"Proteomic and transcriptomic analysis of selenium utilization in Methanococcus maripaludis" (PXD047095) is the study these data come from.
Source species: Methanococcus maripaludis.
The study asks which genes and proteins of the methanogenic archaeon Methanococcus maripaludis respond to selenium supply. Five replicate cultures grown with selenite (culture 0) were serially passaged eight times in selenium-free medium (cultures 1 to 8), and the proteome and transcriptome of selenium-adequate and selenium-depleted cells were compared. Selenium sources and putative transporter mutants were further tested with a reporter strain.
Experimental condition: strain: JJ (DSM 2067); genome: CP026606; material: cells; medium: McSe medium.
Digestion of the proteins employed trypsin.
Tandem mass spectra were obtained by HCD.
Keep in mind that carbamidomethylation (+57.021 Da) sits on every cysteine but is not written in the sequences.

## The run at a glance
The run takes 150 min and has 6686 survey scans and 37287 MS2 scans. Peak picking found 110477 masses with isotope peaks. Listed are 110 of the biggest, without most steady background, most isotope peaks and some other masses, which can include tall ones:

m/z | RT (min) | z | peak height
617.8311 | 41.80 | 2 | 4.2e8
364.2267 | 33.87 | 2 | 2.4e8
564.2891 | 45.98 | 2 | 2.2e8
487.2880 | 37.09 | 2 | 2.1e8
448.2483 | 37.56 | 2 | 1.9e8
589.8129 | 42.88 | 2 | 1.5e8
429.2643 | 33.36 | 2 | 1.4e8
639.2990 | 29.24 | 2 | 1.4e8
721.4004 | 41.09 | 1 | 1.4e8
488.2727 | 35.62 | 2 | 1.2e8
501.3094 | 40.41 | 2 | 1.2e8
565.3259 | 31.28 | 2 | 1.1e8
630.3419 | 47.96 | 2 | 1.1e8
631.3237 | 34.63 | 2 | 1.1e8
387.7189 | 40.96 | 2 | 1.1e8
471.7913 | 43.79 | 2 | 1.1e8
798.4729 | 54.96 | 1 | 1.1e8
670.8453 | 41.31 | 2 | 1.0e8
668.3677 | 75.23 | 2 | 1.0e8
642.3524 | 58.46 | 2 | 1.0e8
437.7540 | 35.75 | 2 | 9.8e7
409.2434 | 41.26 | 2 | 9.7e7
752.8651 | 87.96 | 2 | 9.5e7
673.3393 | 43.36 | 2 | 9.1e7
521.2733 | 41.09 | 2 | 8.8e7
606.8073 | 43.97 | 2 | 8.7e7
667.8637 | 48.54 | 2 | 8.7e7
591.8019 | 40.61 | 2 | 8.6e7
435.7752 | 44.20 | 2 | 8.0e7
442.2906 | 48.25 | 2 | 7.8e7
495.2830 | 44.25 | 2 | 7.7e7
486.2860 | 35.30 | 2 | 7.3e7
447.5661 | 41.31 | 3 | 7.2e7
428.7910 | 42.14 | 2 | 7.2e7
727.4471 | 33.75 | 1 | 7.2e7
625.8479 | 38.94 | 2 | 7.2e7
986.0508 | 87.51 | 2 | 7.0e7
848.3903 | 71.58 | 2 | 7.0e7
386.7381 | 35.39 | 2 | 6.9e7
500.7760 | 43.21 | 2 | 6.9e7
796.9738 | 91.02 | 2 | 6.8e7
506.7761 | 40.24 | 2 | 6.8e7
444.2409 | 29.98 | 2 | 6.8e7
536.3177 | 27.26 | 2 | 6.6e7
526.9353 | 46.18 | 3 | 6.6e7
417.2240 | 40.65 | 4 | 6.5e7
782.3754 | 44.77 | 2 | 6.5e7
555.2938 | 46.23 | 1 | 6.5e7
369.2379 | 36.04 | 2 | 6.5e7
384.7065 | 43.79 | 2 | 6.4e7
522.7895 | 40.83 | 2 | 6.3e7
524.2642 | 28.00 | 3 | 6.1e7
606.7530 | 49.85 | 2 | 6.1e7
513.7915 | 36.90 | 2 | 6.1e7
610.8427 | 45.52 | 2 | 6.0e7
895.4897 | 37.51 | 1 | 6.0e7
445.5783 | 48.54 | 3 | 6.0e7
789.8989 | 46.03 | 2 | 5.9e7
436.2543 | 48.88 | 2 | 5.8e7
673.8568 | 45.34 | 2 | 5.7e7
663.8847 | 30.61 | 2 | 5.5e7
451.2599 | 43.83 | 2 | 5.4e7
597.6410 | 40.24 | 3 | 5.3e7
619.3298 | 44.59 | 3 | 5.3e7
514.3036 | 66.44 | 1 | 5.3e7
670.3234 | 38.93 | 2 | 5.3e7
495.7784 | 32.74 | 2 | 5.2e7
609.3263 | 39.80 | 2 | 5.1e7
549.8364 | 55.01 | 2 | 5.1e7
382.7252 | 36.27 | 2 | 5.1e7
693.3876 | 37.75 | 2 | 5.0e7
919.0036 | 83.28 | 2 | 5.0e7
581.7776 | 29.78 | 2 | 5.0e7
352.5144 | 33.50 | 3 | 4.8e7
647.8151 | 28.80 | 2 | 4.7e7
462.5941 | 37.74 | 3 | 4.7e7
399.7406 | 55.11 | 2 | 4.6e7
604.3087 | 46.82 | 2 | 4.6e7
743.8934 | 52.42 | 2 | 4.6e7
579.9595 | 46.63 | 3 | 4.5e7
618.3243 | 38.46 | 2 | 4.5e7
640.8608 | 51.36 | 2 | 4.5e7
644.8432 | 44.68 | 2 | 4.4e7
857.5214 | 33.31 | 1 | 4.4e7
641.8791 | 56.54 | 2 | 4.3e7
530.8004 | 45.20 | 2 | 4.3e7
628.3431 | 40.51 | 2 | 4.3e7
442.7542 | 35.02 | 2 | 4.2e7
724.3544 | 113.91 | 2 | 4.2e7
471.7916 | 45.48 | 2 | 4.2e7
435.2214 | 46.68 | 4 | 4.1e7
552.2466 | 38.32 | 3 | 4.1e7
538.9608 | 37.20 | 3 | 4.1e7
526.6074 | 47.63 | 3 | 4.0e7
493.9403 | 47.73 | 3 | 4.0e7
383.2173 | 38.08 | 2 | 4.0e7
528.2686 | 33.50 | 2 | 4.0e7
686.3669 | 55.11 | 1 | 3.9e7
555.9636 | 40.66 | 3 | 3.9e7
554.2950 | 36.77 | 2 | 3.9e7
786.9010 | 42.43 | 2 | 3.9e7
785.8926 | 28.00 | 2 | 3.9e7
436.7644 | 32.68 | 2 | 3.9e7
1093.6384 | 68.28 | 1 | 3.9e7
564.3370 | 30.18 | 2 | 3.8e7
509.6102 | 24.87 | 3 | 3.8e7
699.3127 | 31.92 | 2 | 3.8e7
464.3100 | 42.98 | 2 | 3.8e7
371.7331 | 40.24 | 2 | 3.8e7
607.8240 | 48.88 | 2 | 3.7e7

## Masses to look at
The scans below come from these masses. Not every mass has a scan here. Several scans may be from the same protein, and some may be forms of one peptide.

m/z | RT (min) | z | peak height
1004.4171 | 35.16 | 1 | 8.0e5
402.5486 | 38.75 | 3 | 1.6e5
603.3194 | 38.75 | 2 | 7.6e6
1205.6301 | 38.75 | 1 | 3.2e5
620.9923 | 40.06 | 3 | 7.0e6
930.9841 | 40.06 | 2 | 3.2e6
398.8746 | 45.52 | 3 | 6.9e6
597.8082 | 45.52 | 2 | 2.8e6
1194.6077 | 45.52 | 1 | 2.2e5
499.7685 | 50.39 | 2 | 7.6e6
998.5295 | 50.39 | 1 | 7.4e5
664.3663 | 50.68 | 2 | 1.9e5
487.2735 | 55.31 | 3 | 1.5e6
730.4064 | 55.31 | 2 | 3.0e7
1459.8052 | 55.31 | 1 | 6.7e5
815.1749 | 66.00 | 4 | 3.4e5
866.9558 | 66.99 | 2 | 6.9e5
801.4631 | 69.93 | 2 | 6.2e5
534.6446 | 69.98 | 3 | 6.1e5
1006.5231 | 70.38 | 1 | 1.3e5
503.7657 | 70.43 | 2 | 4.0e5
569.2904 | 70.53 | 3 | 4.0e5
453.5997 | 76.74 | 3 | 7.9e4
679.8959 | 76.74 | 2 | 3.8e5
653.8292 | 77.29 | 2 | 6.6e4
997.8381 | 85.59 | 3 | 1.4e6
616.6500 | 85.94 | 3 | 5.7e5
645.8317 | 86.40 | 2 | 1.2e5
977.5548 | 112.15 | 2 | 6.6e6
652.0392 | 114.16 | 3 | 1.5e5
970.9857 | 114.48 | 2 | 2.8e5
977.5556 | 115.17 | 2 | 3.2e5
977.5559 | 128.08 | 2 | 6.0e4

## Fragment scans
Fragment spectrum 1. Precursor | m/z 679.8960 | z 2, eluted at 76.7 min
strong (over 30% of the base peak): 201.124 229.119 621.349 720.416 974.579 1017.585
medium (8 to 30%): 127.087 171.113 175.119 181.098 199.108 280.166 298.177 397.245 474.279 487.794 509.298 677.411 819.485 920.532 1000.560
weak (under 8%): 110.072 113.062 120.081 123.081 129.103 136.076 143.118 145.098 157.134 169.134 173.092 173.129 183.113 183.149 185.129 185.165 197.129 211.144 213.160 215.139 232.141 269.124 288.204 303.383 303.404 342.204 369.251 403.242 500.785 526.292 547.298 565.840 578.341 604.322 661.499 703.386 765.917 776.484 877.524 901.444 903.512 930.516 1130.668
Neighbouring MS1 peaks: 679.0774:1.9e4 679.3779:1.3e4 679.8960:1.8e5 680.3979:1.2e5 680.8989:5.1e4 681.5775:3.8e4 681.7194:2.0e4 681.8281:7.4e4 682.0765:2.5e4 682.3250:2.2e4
Peak identities: 120.081 immonium F; 171.113 int(PT-28); 175.119 y1; 181.098 int(PT-18); 183.149 int(IP-28); 199.108 int(PT); 201.124 a2; 211.144 int(IP); 229.119 b2; 232.141 y2; 280.166 int(PTV-18); 298.177 int(PTV); 342.204 b3; 397.245 int(PTVV); 403.242 y3; 474.279 y4; 500.785 y9-17(2+); 509.298 y9(2+); 565.840 y10(2+); 604.322 y5-17; 621.349 y5; 703.386 y6-17; 720.416 y6; 819.485 y7; 903.512 y8-17; 920.532 y8; 1000.560 y9-17; 1017.585 y9; 1130.668 y10
Best hit: VEIPTVVFAK[Carbamyl]GR
P(correct): 90%
Alternatives: n/a

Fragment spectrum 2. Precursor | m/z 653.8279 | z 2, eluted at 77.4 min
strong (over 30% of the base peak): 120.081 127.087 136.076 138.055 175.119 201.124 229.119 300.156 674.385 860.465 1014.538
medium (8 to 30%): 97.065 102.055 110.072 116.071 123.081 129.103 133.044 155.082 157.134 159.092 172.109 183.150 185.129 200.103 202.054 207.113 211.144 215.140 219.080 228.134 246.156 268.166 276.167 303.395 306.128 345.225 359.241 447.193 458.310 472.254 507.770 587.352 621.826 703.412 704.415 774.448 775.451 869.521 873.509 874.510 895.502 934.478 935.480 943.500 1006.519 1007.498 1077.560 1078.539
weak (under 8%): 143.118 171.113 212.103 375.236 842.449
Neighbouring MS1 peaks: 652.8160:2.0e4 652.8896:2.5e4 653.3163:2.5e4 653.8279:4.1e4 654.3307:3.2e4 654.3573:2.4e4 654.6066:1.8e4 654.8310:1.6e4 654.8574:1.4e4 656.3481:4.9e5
Peak identities: 102.055 immonium E; 143.118 int(VA-28); 157.134 int(IA-28); 159.092 immonium W; 171.113 int(VA); 175.119 y1; 185.129 int(IA); 201.124 a2; 219.080 int(AM[Oxidation]); 229.119 b2; 246.156 y2; 300.156 b3; 345.225 y3; 447.193 b4; 458.310 y4; 587.352 y5; 621.826 precursor-64(2+); 674.385 y6; 842.449 y7-18; 860.465 y7; 943.500 y8-64; 1007.498 y8; 1014.538 y9-64; 1078.539 y9
Best hit: DIAM[Oxidation]WSEIVAR
P(correct): 99%
Alternatives: n/a

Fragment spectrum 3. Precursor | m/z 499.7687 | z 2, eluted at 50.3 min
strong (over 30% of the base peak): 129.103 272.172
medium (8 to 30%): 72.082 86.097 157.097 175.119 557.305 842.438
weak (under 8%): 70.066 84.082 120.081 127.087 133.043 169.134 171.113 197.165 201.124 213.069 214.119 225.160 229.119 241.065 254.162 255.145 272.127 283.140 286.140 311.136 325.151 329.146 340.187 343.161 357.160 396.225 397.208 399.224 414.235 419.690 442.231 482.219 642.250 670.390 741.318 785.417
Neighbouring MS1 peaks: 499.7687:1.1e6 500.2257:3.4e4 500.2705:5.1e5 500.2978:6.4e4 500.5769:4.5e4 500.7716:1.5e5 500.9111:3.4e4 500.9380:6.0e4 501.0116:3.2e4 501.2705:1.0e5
Peak identities: 70.066 immonium P; 72.082 immonium V; 86.097 immonium L/I; 129.103 a2; 157.097 b2; 171.113 int(LG); 175.119 y1; 201.124 int(DL-28); 214.119 b3; 229.119 int(DL); 254.162 y2-18; 255.145 y2-17; 272.127 int(VGD); 272.172 y2; 286.140 int(GDL); 311.136 b4-18; 329.146 b4; 343.161 int(GDLG); 399.224 int(DLGL); 414.235 a5; 442.231 b5; 557.305 y5; 670.390 y6; 785.417 y7; 842.438 y8
Best hit: GVGDLGLDPR
P(correct): 99%
Alternatives: n/a

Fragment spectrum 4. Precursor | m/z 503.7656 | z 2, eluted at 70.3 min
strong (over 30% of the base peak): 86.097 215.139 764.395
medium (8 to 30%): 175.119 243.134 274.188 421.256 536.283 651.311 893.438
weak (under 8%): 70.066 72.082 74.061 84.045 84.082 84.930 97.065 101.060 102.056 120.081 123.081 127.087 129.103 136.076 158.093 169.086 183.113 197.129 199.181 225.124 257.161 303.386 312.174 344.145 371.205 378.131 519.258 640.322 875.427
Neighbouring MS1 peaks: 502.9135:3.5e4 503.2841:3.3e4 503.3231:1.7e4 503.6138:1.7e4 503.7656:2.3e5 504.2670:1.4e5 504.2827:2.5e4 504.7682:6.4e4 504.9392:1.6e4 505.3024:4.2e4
Peak identities: 72.082 immonium V; 84.045 immonium E-18; 86.097 immonium L/I; 102.056 immonium E; 120.081 immonium F; 158.093 y1-17; 175.119 y1; 215.139 a2; 225.124 b2-18; 243.134 b2; 257.161 y2-17; 274.188 y2; 344.145 int(LDD); 378.131 int(DDF); 421.256 y3; 519.258 y4-17; 536.283 y4; 651.311 y5; 764.395 y6; 875.427 y7-18; 893.438 y7
Best hit: IELDDFVR
P(correct): 99%
Alternatives: n/a

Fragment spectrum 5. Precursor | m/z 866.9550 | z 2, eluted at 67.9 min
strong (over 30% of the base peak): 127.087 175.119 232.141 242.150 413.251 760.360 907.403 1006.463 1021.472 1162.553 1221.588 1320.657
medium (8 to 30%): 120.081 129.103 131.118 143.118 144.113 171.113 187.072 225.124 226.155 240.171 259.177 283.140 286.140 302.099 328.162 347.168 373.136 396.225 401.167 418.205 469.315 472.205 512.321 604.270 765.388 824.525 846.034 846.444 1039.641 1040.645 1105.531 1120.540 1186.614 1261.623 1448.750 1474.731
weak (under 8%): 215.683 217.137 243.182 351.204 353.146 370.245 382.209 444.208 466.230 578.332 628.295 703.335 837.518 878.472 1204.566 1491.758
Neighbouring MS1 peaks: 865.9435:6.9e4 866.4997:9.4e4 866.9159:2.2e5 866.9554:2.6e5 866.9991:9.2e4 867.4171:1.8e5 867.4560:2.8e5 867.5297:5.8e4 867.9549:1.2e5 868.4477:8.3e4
Peak identities: 120.081 immonium F; 175.119 y1; 187.072 int(GE); 225.124 b2-17; 242.150 b2; 286.140 int(VGE); 347.168 y3; 373.136 int(EAGD); 396.225 b3-17; 413.251 b3; 418.205 y4; 512.321 b4; 604.270 y6; 703.335 y7; 760.360 y8; 1021.472 y10; 1120.540 y11; 1204.566 y12-17; 1221.588 y12; 1320.657 y13; 1474.731 y14-17; 1491.758 y14
Best hit: IQK[Carbamyl]VTVNFGVGEAGDR
P(correct): 90%
Alternatives: n/a

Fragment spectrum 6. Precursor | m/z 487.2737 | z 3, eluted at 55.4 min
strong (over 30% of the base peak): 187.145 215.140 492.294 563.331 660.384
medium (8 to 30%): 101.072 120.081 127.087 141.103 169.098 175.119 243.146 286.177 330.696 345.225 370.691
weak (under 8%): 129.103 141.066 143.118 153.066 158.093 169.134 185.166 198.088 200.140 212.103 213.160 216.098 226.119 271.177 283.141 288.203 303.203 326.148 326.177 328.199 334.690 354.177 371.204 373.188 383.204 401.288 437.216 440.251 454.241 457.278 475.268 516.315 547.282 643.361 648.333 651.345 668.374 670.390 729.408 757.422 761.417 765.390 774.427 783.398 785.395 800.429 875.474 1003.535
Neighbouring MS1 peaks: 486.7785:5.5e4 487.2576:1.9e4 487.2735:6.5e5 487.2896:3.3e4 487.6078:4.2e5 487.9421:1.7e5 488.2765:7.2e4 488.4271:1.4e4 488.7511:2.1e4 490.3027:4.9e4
Peak identities: 101.072 immonium Q; 120.081 immonium F; 141.103 int(PA-28); 158.093 y1-17; 169.098 int(PA); 175.119 y1; 187.145 a2; 198.088 int(TN-18); 212.103 int(NP); 215.140 b2; 216.098 int(TN); 243.146 int(AK[Carbamyl]); 271.177 y2-17; 283.141 int(NPA); 286.177 b3; 288.203 y2; 328.199 y3-17; 330.696 y6(2+); 334.690 b6-18(2+); 345.225 y3; 371.204 int(AK[Carbamyl]Q); 373.188 int(PAFG); 440.251 b4-17; 457.278 b4; 475.268 y4-17; 492.294 y4; 563.331 y5; 660.384 y6; 668.374 b6-18; 774.427 y7; 783.398 b7-17; 800.429 b7; 875.474 y8; 1003.535 y9
Best hit: TLAK[Carbamyl]QTNPAFGIR
P(correct): 90%
Alternatives: n/a

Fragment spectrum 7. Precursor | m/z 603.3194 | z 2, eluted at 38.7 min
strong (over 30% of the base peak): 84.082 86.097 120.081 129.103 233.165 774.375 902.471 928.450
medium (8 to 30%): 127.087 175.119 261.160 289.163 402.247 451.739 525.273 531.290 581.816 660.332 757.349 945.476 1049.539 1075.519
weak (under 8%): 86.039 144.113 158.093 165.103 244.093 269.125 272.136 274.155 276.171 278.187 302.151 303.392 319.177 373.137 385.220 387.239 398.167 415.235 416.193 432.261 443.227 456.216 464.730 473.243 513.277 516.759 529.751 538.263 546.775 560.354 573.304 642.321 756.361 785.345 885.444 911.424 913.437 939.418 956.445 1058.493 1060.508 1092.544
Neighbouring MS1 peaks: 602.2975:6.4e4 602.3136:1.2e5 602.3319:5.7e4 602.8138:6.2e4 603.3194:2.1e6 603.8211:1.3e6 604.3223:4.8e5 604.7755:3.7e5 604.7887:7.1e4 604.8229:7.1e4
Peak identities: 86.097 immonium L/I; 120.081 immonium F; 158.093 y1-17; 175.119 y1; 233.165 a2; 244.093 int(NE); 261.160 b2; 272.136 y2-17; 289.163 y2; 319.177 int(FK[Carbamyl]); 373.137 int(NEE); 385.220 y3-17; 402.247 y3; 415.235 b3-17; 432.261 b3; 464.730 y7-17(2+); 473.243 y7(2+); 513.277 y4-18; 531.290 y4; 538.263 y8-17(2+); 546.775 y8(2+); 642.321 y5-18; 660.332 y5; 756.361 y6-18; 757.349 y6-17; 774.375 y6; 928.450 y7-17; 945.476 y7; 1075.519 y8-17; 1092.544 y8
Best hit: IFK[Carbamyl]NEEINR
P(correct): 90%
Alternatives: n/a

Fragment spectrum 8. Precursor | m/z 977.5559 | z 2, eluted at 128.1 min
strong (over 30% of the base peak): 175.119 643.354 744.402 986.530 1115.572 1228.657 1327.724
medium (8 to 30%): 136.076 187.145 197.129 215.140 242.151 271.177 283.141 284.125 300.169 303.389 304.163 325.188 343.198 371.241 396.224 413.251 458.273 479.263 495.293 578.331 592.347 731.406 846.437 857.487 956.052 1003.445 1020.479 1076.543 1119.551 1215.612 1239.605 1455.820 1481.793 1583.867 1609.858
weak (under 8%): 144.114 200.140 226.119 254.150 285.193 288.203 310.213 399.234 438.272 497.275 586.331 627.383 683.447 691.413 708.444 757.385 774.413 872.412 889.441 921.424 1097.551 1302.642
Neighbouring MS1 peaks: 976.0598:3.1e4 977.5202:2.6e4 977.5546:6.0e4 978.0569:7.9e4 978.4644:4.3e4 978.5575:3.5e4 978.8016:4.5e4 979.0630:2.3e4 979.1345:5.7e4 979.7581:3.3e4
Peak identities: 175.119 y1; 187.145 a2; 197.129 b2-18; 215.140 b2; 242.151 int(IGA); 271.177 int(K[Carbamyl]V); 300.169 int(GAK[Carbamyl]); 310.213 b3-18; 343.198 int(TIGA); 371.241 y3; 399.234 int(GAK[Carbamyl]V); 413.251 int(IGAK[Carbamyl]); 438.272 b5-18; 458.273 y4; 586.331 y5; 627.383 b6; 643.354 y6; 708.444 b7-18; 744.402 y7; 857.487 y8; 986.530 y9; 1115.572 y10; 1228.657 y11; 1327.724 y12; 1481.793 y13-17; 1583.867 b15; 1609.858 y15-17
Best hit: LTIGAK[Carbamyl]VIEELTGQSPVR
P(correct): 90%
Alternatives: n/a

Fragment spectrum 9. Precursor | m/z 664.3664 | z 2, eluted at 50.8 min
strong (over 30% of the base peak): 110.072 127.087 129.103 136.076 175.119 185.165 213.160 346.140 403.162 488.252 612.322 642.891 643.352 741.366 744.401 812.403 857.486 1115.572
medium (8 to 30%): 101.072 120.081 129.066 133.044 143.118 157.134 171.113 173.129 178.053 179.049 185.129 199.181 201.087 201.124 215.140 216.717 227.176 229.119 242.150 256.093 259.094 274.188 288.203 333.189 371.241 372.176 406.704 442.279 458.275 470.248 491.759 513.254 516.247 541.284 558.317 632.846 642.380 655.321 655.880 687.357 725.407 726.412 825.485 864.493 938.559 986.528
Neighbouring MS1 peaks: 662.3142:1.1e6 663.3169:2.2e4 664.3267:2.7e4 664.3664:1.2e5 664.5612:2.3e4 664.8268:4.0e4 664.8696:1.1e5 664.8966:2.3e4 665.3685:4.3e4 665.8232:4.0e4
Compared with scan 8, the neutral mass is about 626.38 Da lighter. The peaks in common include scan 8's y1, y3, y4, y6, y7, y8, y9 and y10.
Peak identities: 101.072 immonium Q; 175.119 y1; 185.165 a2; 213.160 b2; 274.188 y2; 371.241 y3; 372.176 int(IEE); 458.275 y4; 643.352 y6; 744.401 y7; 857.486 y8; 986.528 y9; 1115.572 y10
Best hit: VIEELTGQSPVR
P(correct): 99%
Alternatives: n/a

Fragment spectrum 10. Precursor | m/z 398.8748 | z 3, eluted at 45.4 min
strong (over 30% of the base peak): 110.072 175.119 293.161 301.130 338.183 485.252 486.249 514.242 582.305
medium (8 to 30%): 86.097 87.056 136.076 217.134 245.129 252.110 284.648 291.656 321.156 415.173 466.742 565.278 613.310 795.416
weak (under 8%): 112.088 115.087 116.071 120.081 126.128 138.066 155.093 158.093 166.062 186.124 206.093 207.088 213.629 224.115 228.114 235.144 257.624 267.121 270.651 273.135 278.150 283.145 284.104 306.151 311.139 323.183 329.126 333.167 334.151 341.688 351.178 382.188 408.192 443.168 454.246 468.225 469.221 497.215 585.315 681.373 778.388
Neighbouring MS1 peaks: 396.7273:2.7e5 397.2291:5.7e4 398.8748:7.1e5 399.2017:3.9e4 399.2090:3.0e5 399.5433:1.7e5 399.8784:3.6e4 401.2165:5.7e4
Peak identities: 87.056 immonium N; 110.072 immonium H; 112.088 immonium R-17; 120.081 immonium F; 136.076 immonium Y; 158.093 y1-17; 175.119 y1; 224.115 int(HN-28); 235.144 a2; 245.129 b2-18; 252.110 int(HN); 257.624 b4(2+); 273.135 int(YH-28); 283.145 y4-17(2+); 291.656 y4(2+); 301.130 int(YH); 311.139 int(FY); 321.156 y2-17; 338.183 y2; 351.178 int(HNV); 382.188 b3-18; 408.192 int(PFY); 415.173 int(YHN); 466.742 y7(2+); 468.225 y3-17; 485.252 y3; 486.249 a4; 497.215 b4-17; 514.242 b4; 565.278 y4-17; 582.305 y4; 585.315 a5; 613.310 b5; 681.373 y5; 778.388 y6-17; 795.416 y6
Best hit: VYHNVPFYR
P(correct): 99%
Alternatives: n/a

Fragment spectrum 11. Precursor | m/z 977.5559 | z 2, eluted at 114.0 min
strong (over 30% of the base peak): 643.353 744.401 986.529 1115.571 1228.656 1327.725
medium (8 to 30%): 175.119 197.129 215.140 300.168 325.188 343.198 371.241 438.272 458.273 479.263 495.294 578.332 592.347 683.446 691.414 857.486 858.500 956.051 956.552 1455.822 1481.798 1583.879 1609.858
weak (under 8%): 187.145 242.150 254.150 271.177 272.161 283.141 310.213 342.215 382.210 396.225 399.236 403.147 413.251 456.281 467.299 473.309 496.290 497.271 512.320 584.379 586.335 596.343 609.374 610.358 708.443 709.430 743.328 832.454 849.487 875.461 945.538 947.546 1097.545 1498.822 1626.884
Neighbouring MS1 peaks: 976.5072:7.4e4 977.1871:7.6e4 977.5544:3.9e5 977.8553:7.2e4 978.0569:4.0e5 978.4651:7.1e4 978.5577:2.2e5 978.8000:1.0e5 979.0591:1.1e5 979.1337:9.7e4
The same precursor as scan 8, but 14 min earlier. Recurring here: that scan's y5, y6, y7, y8, y9, y10, y11 and y12.
Peak identities: 175.119 y1; 187.145 a2; 197.129 b2-18; 215.140 b2; 242.150 int(IGA); 254.150 int(TIG-18); 271.177 int(K[Carbamyl]V); 272.161 int(TIG); 300.168 int(GAK[Carbamyl]); 310.213 b3-18; 342.215 int(AK[Carbamyl]V); 343.198 int(TIGA); 371.241 y3; 399.236 int(GAK[Carbamyl]V); 413.251 int(IGAK[Carbamyl]); 438.272 b5-18; 456.281 b5; 458.273 y4; 586.335 y5; 609.374 b6-18; 610.358 b6-17; 643.353 y6; 708.443 b7-18; 709.430 b7-17; 744.401 y7; 832.454 b16-17(2+); 857.486 y8; 986.529 y9; 1115.571 y10; 1228.656 y11; 1327.725 y12; 1481.798 y13-17; 1498.822 y13; 1583.879 b15; 1609.858 y15-17; 1626.884 y15
Best hit: LTIGAK[Carbamyl]VIEELTGQSPVR
P(correct): 90%
Alternatives: n/a

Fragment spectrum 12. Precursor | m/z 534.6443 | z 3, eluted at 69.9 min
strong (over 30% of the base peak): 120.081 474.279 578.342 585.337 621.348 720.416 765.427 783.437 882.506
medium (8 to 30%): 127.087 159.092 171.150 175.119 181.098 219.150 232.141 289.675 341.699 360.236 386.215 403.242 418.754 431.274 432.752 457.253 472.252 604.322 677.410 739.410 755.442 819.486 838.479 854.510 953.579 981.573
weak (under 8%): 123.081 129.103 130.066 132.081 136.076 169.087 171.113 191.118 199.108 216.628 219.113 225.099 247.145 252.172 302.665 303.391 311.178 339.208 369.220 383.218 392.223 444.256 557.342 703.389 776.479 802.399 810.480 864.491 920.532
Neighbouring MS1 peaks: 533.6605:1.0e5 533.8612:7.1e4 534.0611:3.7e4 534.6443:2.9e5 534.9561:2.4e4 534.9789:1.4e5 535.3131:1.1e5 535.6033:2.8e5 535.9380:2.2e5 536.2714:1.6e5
Compared with scan 1, the neutral mass is about 243.13 Da heavier. Recurring here: scan 1's y1, y2, y3, y4, y5, y6, y7 and y8. Shifted by that mass: scan 1's b2 to 472.252 (b4 here), b3 to 585.337 (b5 here).
Peak identities: 120.081 immonium F; 171.113 int(PT-28); 175.119 y1; 181.098 int(PT-18); 191.118 int(FA-28); 199.108 int(PT); 219.113 int(FA); 219.150 int(VF-28); 232.141 y2; 247.145 int(VF); 302.665 y5-17(2+); 311.178 y5(2+); 341.699 b6(2+); 383.218 b7-18(2+); 386.215 y3-17; 392.223 b7(2+); 403.242 y3; 432.752 b8-18(2+); 444.256 a4; 457.253 y4-17; 472.252 b4; 474.279 y4; 557.342 a5; 585.337 b5; 604.322 y5-17; 621.348 y5; 703.389 y6-17; 720.416 y6; 755.442 a7; 765.427 b7-18; 783.437 b7; 819.486 y7; 854.510 a8; 864.491 b8-18; 882.506 b8; 920.532 y8; 953.579 a9; 981.573 b9
Best hit: SRVEIPTVVFAK[Carbamyl]GR
P(correct): 90%
Alternatives: n/a

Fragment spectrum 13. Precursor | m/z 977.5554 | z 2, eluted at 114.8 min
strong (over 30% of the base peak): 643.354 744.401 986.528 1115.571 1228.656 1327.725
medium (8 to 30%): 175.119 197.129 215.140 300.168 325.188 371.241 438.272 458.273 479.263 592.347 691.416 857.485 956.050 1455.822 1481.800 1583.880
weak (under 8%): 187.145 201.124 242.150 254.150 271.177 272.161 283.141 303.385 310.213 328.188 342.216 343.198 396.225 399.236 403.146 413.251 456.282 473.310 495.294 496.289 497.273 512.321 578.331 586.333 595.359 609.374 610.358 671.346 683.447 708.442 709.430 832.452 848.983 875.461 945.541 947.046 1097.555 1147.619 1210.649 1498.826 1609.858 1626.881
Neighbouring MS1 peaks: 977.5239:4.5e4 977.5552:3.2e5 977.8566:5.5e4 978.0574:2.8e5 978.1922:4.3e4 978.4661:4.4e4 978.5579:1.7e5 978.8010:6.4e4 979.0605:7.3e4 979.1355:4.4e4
The same precursor as scan 8, but 13 min earlier. Shared peaks include that scan's y5, y6, y7, y8, y9, y10, y11 and y12.
Peak identities: 175.119 y1; 187.145 a2; 197.129 b2-18; 215.140 b2; 242.150 int(IGA); 254.150 int(TIG-18); 271.177 int(K[Carbamyl]V); 272.161 int(TIG); 300.168 int(GAK[Carbamyl]); 310.213 b3-18; 342.216 int(AK[Carbamyl]V); 343.198 int(TIGA); 371.241 y3; 399.236 int(GAK[Carbamyl]V); 413.251 int(IGAK[Carbamyl]); 438.272 b5-18; 456.282 b5; 458.273 y4; 586.333 y5; 609.374 b6-18; 610.358 b6-17; 643.354 y6; 708.442 b7-18; 709.430 b7-17; 744.401 y7; 832.452 b16-17(2+); 857.485 y8; 986.528 y9; 1097.555 y10-18; 1115.571 y10; 1210.649 y11-18; 1228.656 y11; 1327.725 y12; 1481.800 y13-17; 1498.826 y13; 1583.880 b15; 1609.858 y15-17; 1626.881 y15
Best hit: LTIGAK[Carbamyl]VIEELTGQSPVR
P(correct): 90%
Alternatives: n/a

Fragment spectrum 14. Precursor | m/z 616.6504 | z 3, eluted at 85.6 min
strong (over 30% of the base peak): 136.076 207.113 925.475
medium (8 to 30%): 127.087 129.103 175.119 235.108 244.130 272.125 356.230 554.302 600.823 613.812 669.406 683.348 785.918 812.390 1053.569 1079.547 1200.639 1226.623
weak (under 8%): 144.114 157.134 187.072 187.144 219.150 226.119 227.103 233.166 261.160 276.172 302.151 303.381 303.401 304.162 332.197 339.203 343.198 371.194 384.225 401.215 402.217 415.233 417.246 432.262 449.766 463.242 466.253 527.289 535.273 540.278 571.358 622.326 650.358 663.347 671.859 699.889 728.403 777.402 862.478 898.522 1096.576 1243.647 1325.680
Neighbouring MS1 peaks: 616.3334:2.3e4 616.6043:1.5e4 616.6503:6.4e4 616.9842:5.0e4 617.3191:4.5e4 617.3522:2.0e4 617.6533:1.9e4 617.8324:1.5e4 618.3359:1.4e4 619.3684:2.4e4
Peak identities: no ion series assigned
Best hit: not identified

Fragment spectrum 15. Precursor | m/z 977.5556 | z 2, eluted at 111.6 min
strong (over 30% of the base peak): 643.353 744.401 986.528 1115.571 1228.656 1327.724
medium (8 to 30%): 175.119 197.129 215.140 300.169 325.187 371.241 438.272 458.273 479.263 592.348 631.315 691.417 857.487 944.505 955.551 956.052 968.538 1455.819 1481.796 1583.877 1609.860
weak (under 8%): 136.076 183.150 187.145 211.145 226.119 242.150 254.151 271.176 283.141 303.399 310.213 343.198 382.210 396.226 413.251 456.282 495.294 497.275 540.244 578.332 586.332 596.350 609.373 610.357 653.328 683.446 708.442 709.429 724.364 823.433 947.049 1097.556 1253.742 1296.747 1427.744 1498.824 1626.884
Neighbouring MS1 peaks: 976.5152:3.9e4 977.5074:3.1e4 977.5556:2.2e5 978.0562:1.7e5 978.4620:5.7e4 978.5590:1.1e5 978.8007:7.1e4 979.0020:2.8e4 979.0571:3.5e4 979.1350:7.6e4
Peak identities: no ion series assigned
Best hit: unassigned

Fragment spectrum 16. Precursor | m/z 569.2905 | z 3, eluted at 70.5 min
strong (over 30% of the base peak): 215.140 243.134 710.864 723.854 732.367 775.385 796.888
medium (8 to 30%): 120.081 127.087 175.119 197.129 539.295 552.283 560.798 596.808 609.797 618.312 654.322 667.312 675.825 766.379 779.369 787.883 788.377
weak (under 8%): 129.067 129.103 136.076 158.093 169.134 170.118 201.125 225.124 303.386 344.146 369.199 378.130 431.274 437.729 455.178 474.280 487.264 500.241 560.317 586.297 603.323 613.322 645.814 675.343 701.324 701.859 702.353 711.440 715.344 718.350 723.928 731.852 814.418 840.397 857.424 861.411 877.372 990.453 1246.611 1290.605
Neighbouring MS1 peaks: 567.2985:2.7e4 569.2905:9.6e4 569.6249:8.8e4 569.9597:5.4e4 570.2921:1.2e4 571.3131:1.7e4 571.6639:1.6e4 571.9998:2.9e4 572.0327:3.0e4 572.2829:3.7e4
Peak identities: 120.081 immonium F; 129.067 int(AG); 158.093 y1-17; 175.119 y1; 215.140 a2; 225.124 b2-18; 243.134 b2; 344.146 int(LDD); 378.130 int(DDF); 437.729 y7(2+); 474.280 y4; 487.264 y8(2+); 552.283 y9-17(2+); 560.798 y9(2+); 586.297 y5-17; 603.323 y5; 609.797 y10-17(2+); 618.312 y10(2+); 667.312 y11-17(2+); 675.825 y11(2+); 701.324 y6-17; 718.350 y6; 723.854 y12-17(2+); 732.367 y12(2+); 766.379 b13(2+); 787.883 y13-18(2+); 788.377 y13-17(2+); 796.888 y13(2+); 857.424 y7-17
Best hit: IELDDFVRDEAGK[Carbamyl]R
P(correct): 80%
Alternatives: n/a

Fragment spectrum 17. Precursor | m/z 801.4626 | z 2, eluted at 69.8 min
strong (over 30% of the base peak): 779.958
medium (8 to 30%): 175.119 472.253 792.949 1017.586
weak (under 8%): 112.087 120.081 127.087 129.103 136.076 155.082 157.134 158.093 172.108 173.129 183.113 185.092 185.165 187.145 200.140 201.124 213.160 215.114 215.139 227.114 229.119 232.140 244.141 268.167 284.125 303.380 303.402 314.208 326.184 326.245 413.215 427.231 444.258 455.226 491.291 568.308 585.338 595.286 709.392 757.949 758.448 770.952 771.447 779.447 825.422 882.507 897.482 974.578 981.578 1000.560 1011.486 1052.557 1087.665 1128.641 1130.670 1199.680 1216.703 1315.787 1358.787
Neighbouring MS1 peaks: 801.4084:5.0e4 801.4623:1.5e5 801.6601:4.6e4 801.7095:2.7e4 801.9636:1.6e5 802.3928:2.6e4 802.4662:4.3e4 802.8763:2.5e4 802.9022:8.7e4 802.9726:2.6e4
Same neutral mass as scan 12, at another charge and at about the same time. The peaks in common include that scan's b4, b5, b8, b9, y1 and y2.
Peak identities: 112.087 immonium R-17; 120.081 immonium F; 158.093 y1-17; 175.119 y1; 215.114 y2-17; 227.114 b2-17; 232.140 y2; 244.141 b2; 326.184 b3-17; 444.258 a4; 455.226 b4-17; 472.253 b4; 491.291 b9(2+); 568.308 b5-17; 585.338 b5; 757.949 y13(2+); 758.448 y13(2+)+i; 792.949 precursor-17(2+); 882.507 b8; 981.578 b9; 1000.560 y9-17; 1017.586 y9; 1128.641 b10; 1130.670 y10; 1199.680 b11; 1358.787 y12
Best hit: SRVEIPTVVFAK[Carbamyl]GR
P(correct): 90%
Alternatives: n/a

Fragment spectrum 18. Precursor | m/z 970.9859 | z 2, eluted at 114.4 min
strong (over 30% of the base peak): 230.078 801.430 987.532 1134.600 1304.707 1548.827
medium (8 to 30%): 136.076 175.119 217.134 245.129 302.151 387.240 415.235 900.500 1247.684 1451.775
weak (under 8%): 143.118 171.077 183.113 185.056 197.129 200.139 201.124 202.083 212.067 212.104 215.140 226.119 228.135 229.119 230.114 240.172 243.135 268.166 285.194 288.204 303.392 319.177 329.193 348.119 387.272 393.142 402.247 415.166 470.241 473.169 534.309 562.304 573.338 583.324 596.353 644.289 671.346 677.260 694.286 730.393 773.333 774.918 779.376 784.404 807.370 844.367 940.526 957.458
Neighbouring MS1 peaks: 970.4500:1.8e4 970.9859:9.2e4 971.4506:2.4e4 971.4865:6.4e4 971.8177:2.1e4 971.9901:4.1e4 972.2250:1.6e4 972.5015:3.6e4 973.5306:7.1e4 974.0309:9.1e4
Peak identities: 136.076 immonium Y; 175.119 y1; 197.129 int(VP); 202.083 a2; 212.067 b2-18; 215.140 int(EI-28); 217.134 int(PF-28); 230.078 b2; 243.135 int(EI); 245.129 int(PF); 302.151 int(PFG); 387.272 y3; 393.142 b3; 415.166 int(PMGE); 415.235 int(PFGI); 473.169 b4-17; 562.304 int(PFGIF); 573.338 y5; 677.260 b6-17; 694.286 b6; 774.918 y14(2+); 779.376 a7; 784.404 y7-17; 801.430 y7; 807.370 b7; 900.500 y8; 987.532 y9; 1134.600 y10; 1247.684 y11; 1304.707 y12; 1451.775 y13; 1548.827 y14
Best hit: DNYPFGIFSVPMGEIVR
P(correct): 98%
Alternatives: n/a

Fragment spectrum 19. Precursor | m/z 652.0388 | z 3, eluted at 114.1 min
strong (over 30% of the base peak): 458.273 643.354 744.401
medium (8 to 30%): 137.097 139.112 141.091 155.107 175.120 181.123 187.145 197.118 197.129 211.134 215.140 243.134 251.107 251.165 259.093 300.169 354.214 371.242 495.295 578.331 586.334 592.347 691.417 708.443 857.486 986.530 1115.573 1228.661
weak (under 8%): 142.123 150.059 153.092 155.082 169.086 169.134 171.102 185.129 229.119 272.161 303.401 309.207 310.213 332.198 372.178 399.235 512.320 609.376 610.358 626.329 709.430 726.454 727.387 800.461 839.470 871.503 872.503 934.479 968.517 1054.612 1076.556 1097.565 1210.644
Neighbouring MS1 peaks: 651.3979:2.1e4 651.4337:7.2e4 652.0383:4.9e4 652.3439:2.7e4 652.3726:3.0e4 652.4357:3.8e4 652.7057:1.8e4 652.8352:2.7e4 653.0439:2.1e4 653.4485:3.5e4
The same neutral mass as scan 13, at another charge. Recurring here: that scan's y4, y5, y6, y7, y8, y9, y10 and y11.
Peak identities: 175.120 y1; 187.145 a2; 197.129 b2-18; 215.140 b2; 243.134 int(IE); 259.093 int(EE); 272.161 int(TIG); 300.169 int(GAK[Carbamyl]); 310.213 b3-18; 354.214 y3-17; 371.242 y3; 372.178 int(IEE); 399.235 int(GAK[Carbamyl]V); 458.273 y4; 586.334 y5; 609.376 b6-18; 610.358 b6-17; 626.329 y6-17; 643.354 y6; 708.443 b7-18; 709.430 b7-17; 726.454 b7; 744.401 y7; 839.470 y8-18; 857.486 y8; 968.517 y9-18; 986.530 y9; 1097.565 y10-18; 1115.573 y10; 1210.644 y11-18; 1228.661 y11
Best hit: LTIGAK[Carbamyl]VIEELTGQSPVR
P(correct): 90%
Alternatives: n/a

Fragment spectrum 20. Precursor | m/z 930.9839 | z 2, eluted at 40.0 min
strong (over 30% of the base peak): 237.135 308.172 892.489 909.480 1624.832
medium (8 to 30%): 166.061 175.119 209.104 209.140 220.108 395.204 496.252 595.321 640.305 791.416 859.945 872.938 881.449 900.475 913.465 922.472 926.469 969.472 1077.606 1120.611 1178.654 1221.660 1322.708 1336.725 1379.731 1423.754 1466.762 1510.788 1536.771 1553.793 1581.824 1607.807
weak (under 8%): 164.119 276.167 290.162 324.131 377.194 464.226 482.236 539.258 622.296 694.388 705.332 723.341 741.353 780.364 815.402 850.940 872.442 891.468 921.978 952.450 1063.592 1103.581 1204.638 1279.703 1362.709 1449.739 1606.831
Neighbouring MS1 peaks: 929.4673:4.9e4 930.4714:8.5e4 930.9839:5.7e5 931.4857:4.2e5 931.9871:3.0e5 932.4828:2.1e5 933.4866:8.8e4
Peak identities: 175.119 y1; 209.104 int(HA); 209.140 a2; 237.135 b2; 276.167 y2; 290.162 b3-18; 308.172 b3; 377.194 b4-18; 395.204 b4; 464.226 b5-18; 482.236 b5; 496.252 y4; 539.258 b6; 595.321 y5; 622.296 b7-18; 640.305 b7; 694.388 y6; 723.341 b8-18; 741.353 b8; 780.364 b9-18; 872.442 y17-18(2+); 872.938 y17-17(2+); 881.449 y17(2+); 892.489 y8; 921.978 precursor-18(2+); 922.472 precursor-17(2+); 952.450 b10-17; 969.472 b10; 1063.592 y9; 1103.581 y10-17; 1120.611 y10; 1204.638 y11-17; 1221.660 y11; 1322.708 y12; 1362.709 y13-17; 1379.731 y13; 1449.739 y14-17; 1466.762 y14; 1536.771 y15-17; 1553.793 y15; 1606.831 y16-18; 1607.807 y16-17; 1624.832 y16
Best hit: VHASSGTTGK[Carbamyl]PTVVGYTR
P(correct): 90%
Alternatives: n/a

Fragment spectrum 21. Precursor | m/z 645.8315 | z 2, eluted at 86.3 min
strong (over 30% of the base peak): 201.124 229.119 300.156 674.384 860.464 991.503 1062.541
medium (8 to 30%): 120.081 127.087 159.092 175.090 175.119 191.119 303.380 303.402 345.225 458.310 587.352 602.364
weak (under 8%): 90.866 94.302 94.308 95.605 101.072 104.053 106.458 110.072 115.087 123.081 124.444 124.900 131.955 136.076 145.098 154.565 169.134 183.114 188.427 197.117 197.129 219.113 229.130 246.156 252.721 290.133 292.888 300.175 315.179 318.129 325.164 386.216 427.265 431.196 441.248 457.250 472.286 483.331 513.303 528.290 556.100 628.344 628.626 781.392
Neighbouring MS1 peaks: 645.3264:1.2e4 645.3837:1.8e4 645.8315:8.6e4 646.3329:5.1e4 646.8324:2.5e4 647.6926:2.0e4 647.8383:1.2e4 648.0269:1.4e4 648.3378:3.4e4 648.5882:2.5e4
Compared with scan 2, this peptide measures about 15.99 Da lighter. The peaks in common include that scan's b3, y1, y2, y3, y4, y5, y6 and y7. Moved by the same mass: scan 2's b4 to 431.196, y8 to 991.503, y9 to 1062.541.
Peak identities: 104.053 immonium M; 159.092 immonium W; 175.119 y1; 201.124 a2; 229.119 b2; 229.130 y2-17; 246.156 y2; 290.133 int(MW-28); 300.156 b3; 318.129 int(MW); 345.225 y3; 431.196 b4; 458.310 y4; 587.352 y5; 674.384 y6; 860.464 y7; 991.503 y8; 1062.541 y9
Best hit: DIAMWSEIVAR
P(correct): 99%
Alternatives: n/a

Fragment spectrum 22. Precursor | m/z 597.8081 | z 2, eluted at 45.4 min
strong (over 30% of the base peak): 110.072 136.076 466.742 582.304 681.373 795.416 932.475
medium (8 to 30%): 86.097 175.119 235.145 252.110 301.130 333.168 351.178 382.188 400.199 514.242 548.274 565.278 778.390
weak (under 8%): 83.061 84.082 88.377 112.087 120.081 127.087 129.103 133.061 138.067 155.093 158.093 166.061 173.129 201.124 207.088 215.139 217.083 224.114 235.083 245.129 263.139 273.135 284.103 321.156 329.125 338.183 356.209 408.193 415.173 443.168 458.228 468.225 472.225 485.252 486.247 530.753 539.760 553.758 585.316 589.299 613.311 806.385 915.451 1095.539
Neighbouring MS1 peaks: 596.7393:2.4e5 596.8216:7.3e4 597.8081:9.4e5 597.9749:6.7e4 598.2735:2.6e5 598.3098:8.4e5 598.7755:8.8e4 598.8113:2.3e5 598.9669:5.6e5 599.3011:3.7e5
The same neutral mass as scan 10, in a different charge state and at about the same time. The peaks in common include that scan's b5, y1, y2, y3, y4, y5, y6 and y7(2+).
Peak identities: 110.072 immonium H; 112.087 immonium R-17; 120.081 immonium F; 136.076 immonium Y; 158.093 y1-17; 175.119 y1; 224.114 int(HN-28); 235.145 a2; 245.129 b2-18; 252.110 int(HN); 263.139 b2; 273.135 int(YH-28); 301.130 int(YH); 321.156 y2-17; 338.183 y2; 351.178 int(HNV); 382.188 b3-18; 400.199 b3; 408.193 int(PFY); 415.173 int(YHN); 458.228 y7-17(2+); 466.742 y7(2+); 468.225 y3-17; 485.252 y3; 486.247 a4; 514.242 b4; 539.760 y8-17(2+); 548.274 y8(2+); 565.278 y4-17; 582.304 y4; 585.316 a5; 589.299 precursor-17(2+); 613.311 b5; 681.373 y5; 778.390 y6-17; 795.416 y6; 915.451 y7-17; 932.475 y7; 1095.539 y8
Best hit: VYHNVPFYR
P(correct): 99%
Alternatives: n/a

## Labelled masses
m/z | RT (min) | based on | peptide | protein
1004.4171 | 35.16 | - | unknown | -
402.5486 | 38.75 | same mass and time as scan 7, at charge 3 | IFK[Carbamyl]NEEINR | Nonsense-mediated mRNA decay protein 3 (A0A7J9S0R1)
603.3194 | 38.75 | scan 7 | IFK[Carbamyl]NEEINR | Nonsense-mediated mRNA decay protein 3 (A0A7J9S0R1)
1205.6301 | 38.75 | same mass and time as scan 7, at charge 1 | IFK[Carbamyl]NEEINR | Nonsense-mediated mRNA decay protein 3 (A0A7J9S0R1)
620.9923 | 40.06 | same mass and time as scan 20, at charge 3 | VHASSGTTGK[Carbamyl]PTVVGYTR | Phenylacetate-CoA ligase (A0A8T4H2Y1)
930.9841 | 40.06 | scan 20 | VHASSGTTGK[Carbamyl]PTVVGYTR | Phenylacetate-CoA ligase (A0A8T4H2Y1)
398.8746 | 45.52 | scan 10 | VYHNVPFYR | Phenylacetate-CoA ligase (A0A8T4H2Y1)
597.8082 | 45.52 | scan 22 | VYHNVPFYR | Phenylacetate-CoA ligase (A0A8T4H2Y1)
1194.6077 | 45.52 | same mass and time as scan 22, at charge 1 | VYHNVPFYR | Phenylacetate-CoA ligase (A0A8T4H2Y1)
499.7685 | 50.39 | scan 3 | GVGDLGLDPR | ilvE
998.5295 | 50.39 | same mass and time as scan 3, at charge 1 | GVGDLGLDPR | ilvE
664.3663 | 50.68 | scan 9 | VIEELTGQSPVR | rpl5
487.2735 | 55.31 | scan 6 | TLAK[Carbamyl]QTNPAFGIR | rpl5
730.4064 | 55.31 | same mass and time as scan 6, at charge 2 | TLAK[Carbamyl]QTNPAFGIR | rpl5
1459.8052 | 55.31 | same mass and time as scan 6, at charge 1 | TLAK[Carbamyl]QTNPAFGIR | rpl5
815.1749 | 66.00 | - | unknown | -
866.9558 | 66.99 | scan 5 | IQK[Carbamyl]VTVNFGVGEAGDR | rpl5
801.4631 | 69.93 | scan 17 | SRVEIPTVVFAK[Carbamyl]GR | Nonsense-mediated mRNA decay protein 3 (A0A7J9S0R1)
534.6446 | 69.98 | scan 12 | SRVEIPTVVFAK[Carbamyl]GR | Nonsense-mediated mRNA decay protein 3 (A0A7J9S0R1)
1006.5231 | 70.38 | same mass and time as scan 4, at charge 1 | IELDDFVR | Nonsense-mediated mRNA decay protein 3 (A0A7J9S0R1)
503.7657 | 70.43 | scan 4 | IELDDFVR | Nonsense-mediated mRNA decay protein 3 (A0A7J9S0R1)
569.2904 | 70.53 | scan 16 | IELDDFVRDEAGK[Carbamyl]R (uncertain) | Nonsense-mediated mRNA decay protein 3 (A0A7J9S0R1), if the peptide is right
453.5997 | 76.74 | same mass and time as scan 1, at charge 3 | VEIPTVVFAK[Carbamyl]GR | Nonsense-mediated mRNA decay protein 3 (A0A7J9S0R1)
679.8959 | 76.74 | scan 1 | VEIPTVVFAK[Carbamyl]GR | Nonsense-mediated mRNA decay protein 3 (A0A7J9S0R1)
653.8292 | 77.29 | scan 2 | DIAM[Oxidation]WSEIVAR | Phenylacetate-CoA ligase (A0A8T4H2Y1)
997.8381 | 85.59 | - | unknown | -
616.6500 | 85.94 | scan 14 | unknown | -
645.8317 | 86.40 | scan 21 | DIAMWSEIVAR | Phenylacetate-CoA ligase (A0A8T4H2Y1)
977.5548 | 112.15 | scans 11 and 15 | LTIGAK[Carbamyl]VIEELTGQSPVR | rpl5
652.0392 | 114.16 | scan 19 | LTIGAK[Carbamyl]VIEELTGQSPVR | rpl5
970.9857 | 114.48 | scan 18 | DNYPFGIFSVPMGEIVR | Phenylacetate-CoA ligase (A0A8T4H2Y1)
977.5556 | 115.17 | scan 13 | LTIGAK[Carbamyl]VIEELTGQSPVR | rpl5
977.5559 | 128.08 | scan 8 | LTIGAK[Carbamyl]VIEELTGQSPVR | rpl5

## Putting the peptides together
- Scans 1, 4, 7, 12 and 17: 4 peptides of Nonsense-mediated mRNA decay protein 3 (H0S71_06390, A0A7J9S0R1). These scans cover residues 101-114, 167-174 and 348-356 of its 362 residues. Scan 16 may belong here too.
- Scans 2, 10, 18, 20, 21 and 22: 4 peptides of Phenylacetate-CoA ligase (HNP85_000374, A0A8T4H2Y1). These scans cover residues 30-38, 70-104 and 106-116 of its 432 residues.
- Scans 5, 6, 8, 9, 11, 13 and 19: 4 peptides of Large ribosomal subunit protein uL5 (rpl5, Q6LXE0). These scans cover residues 17-63 of its 181 residues.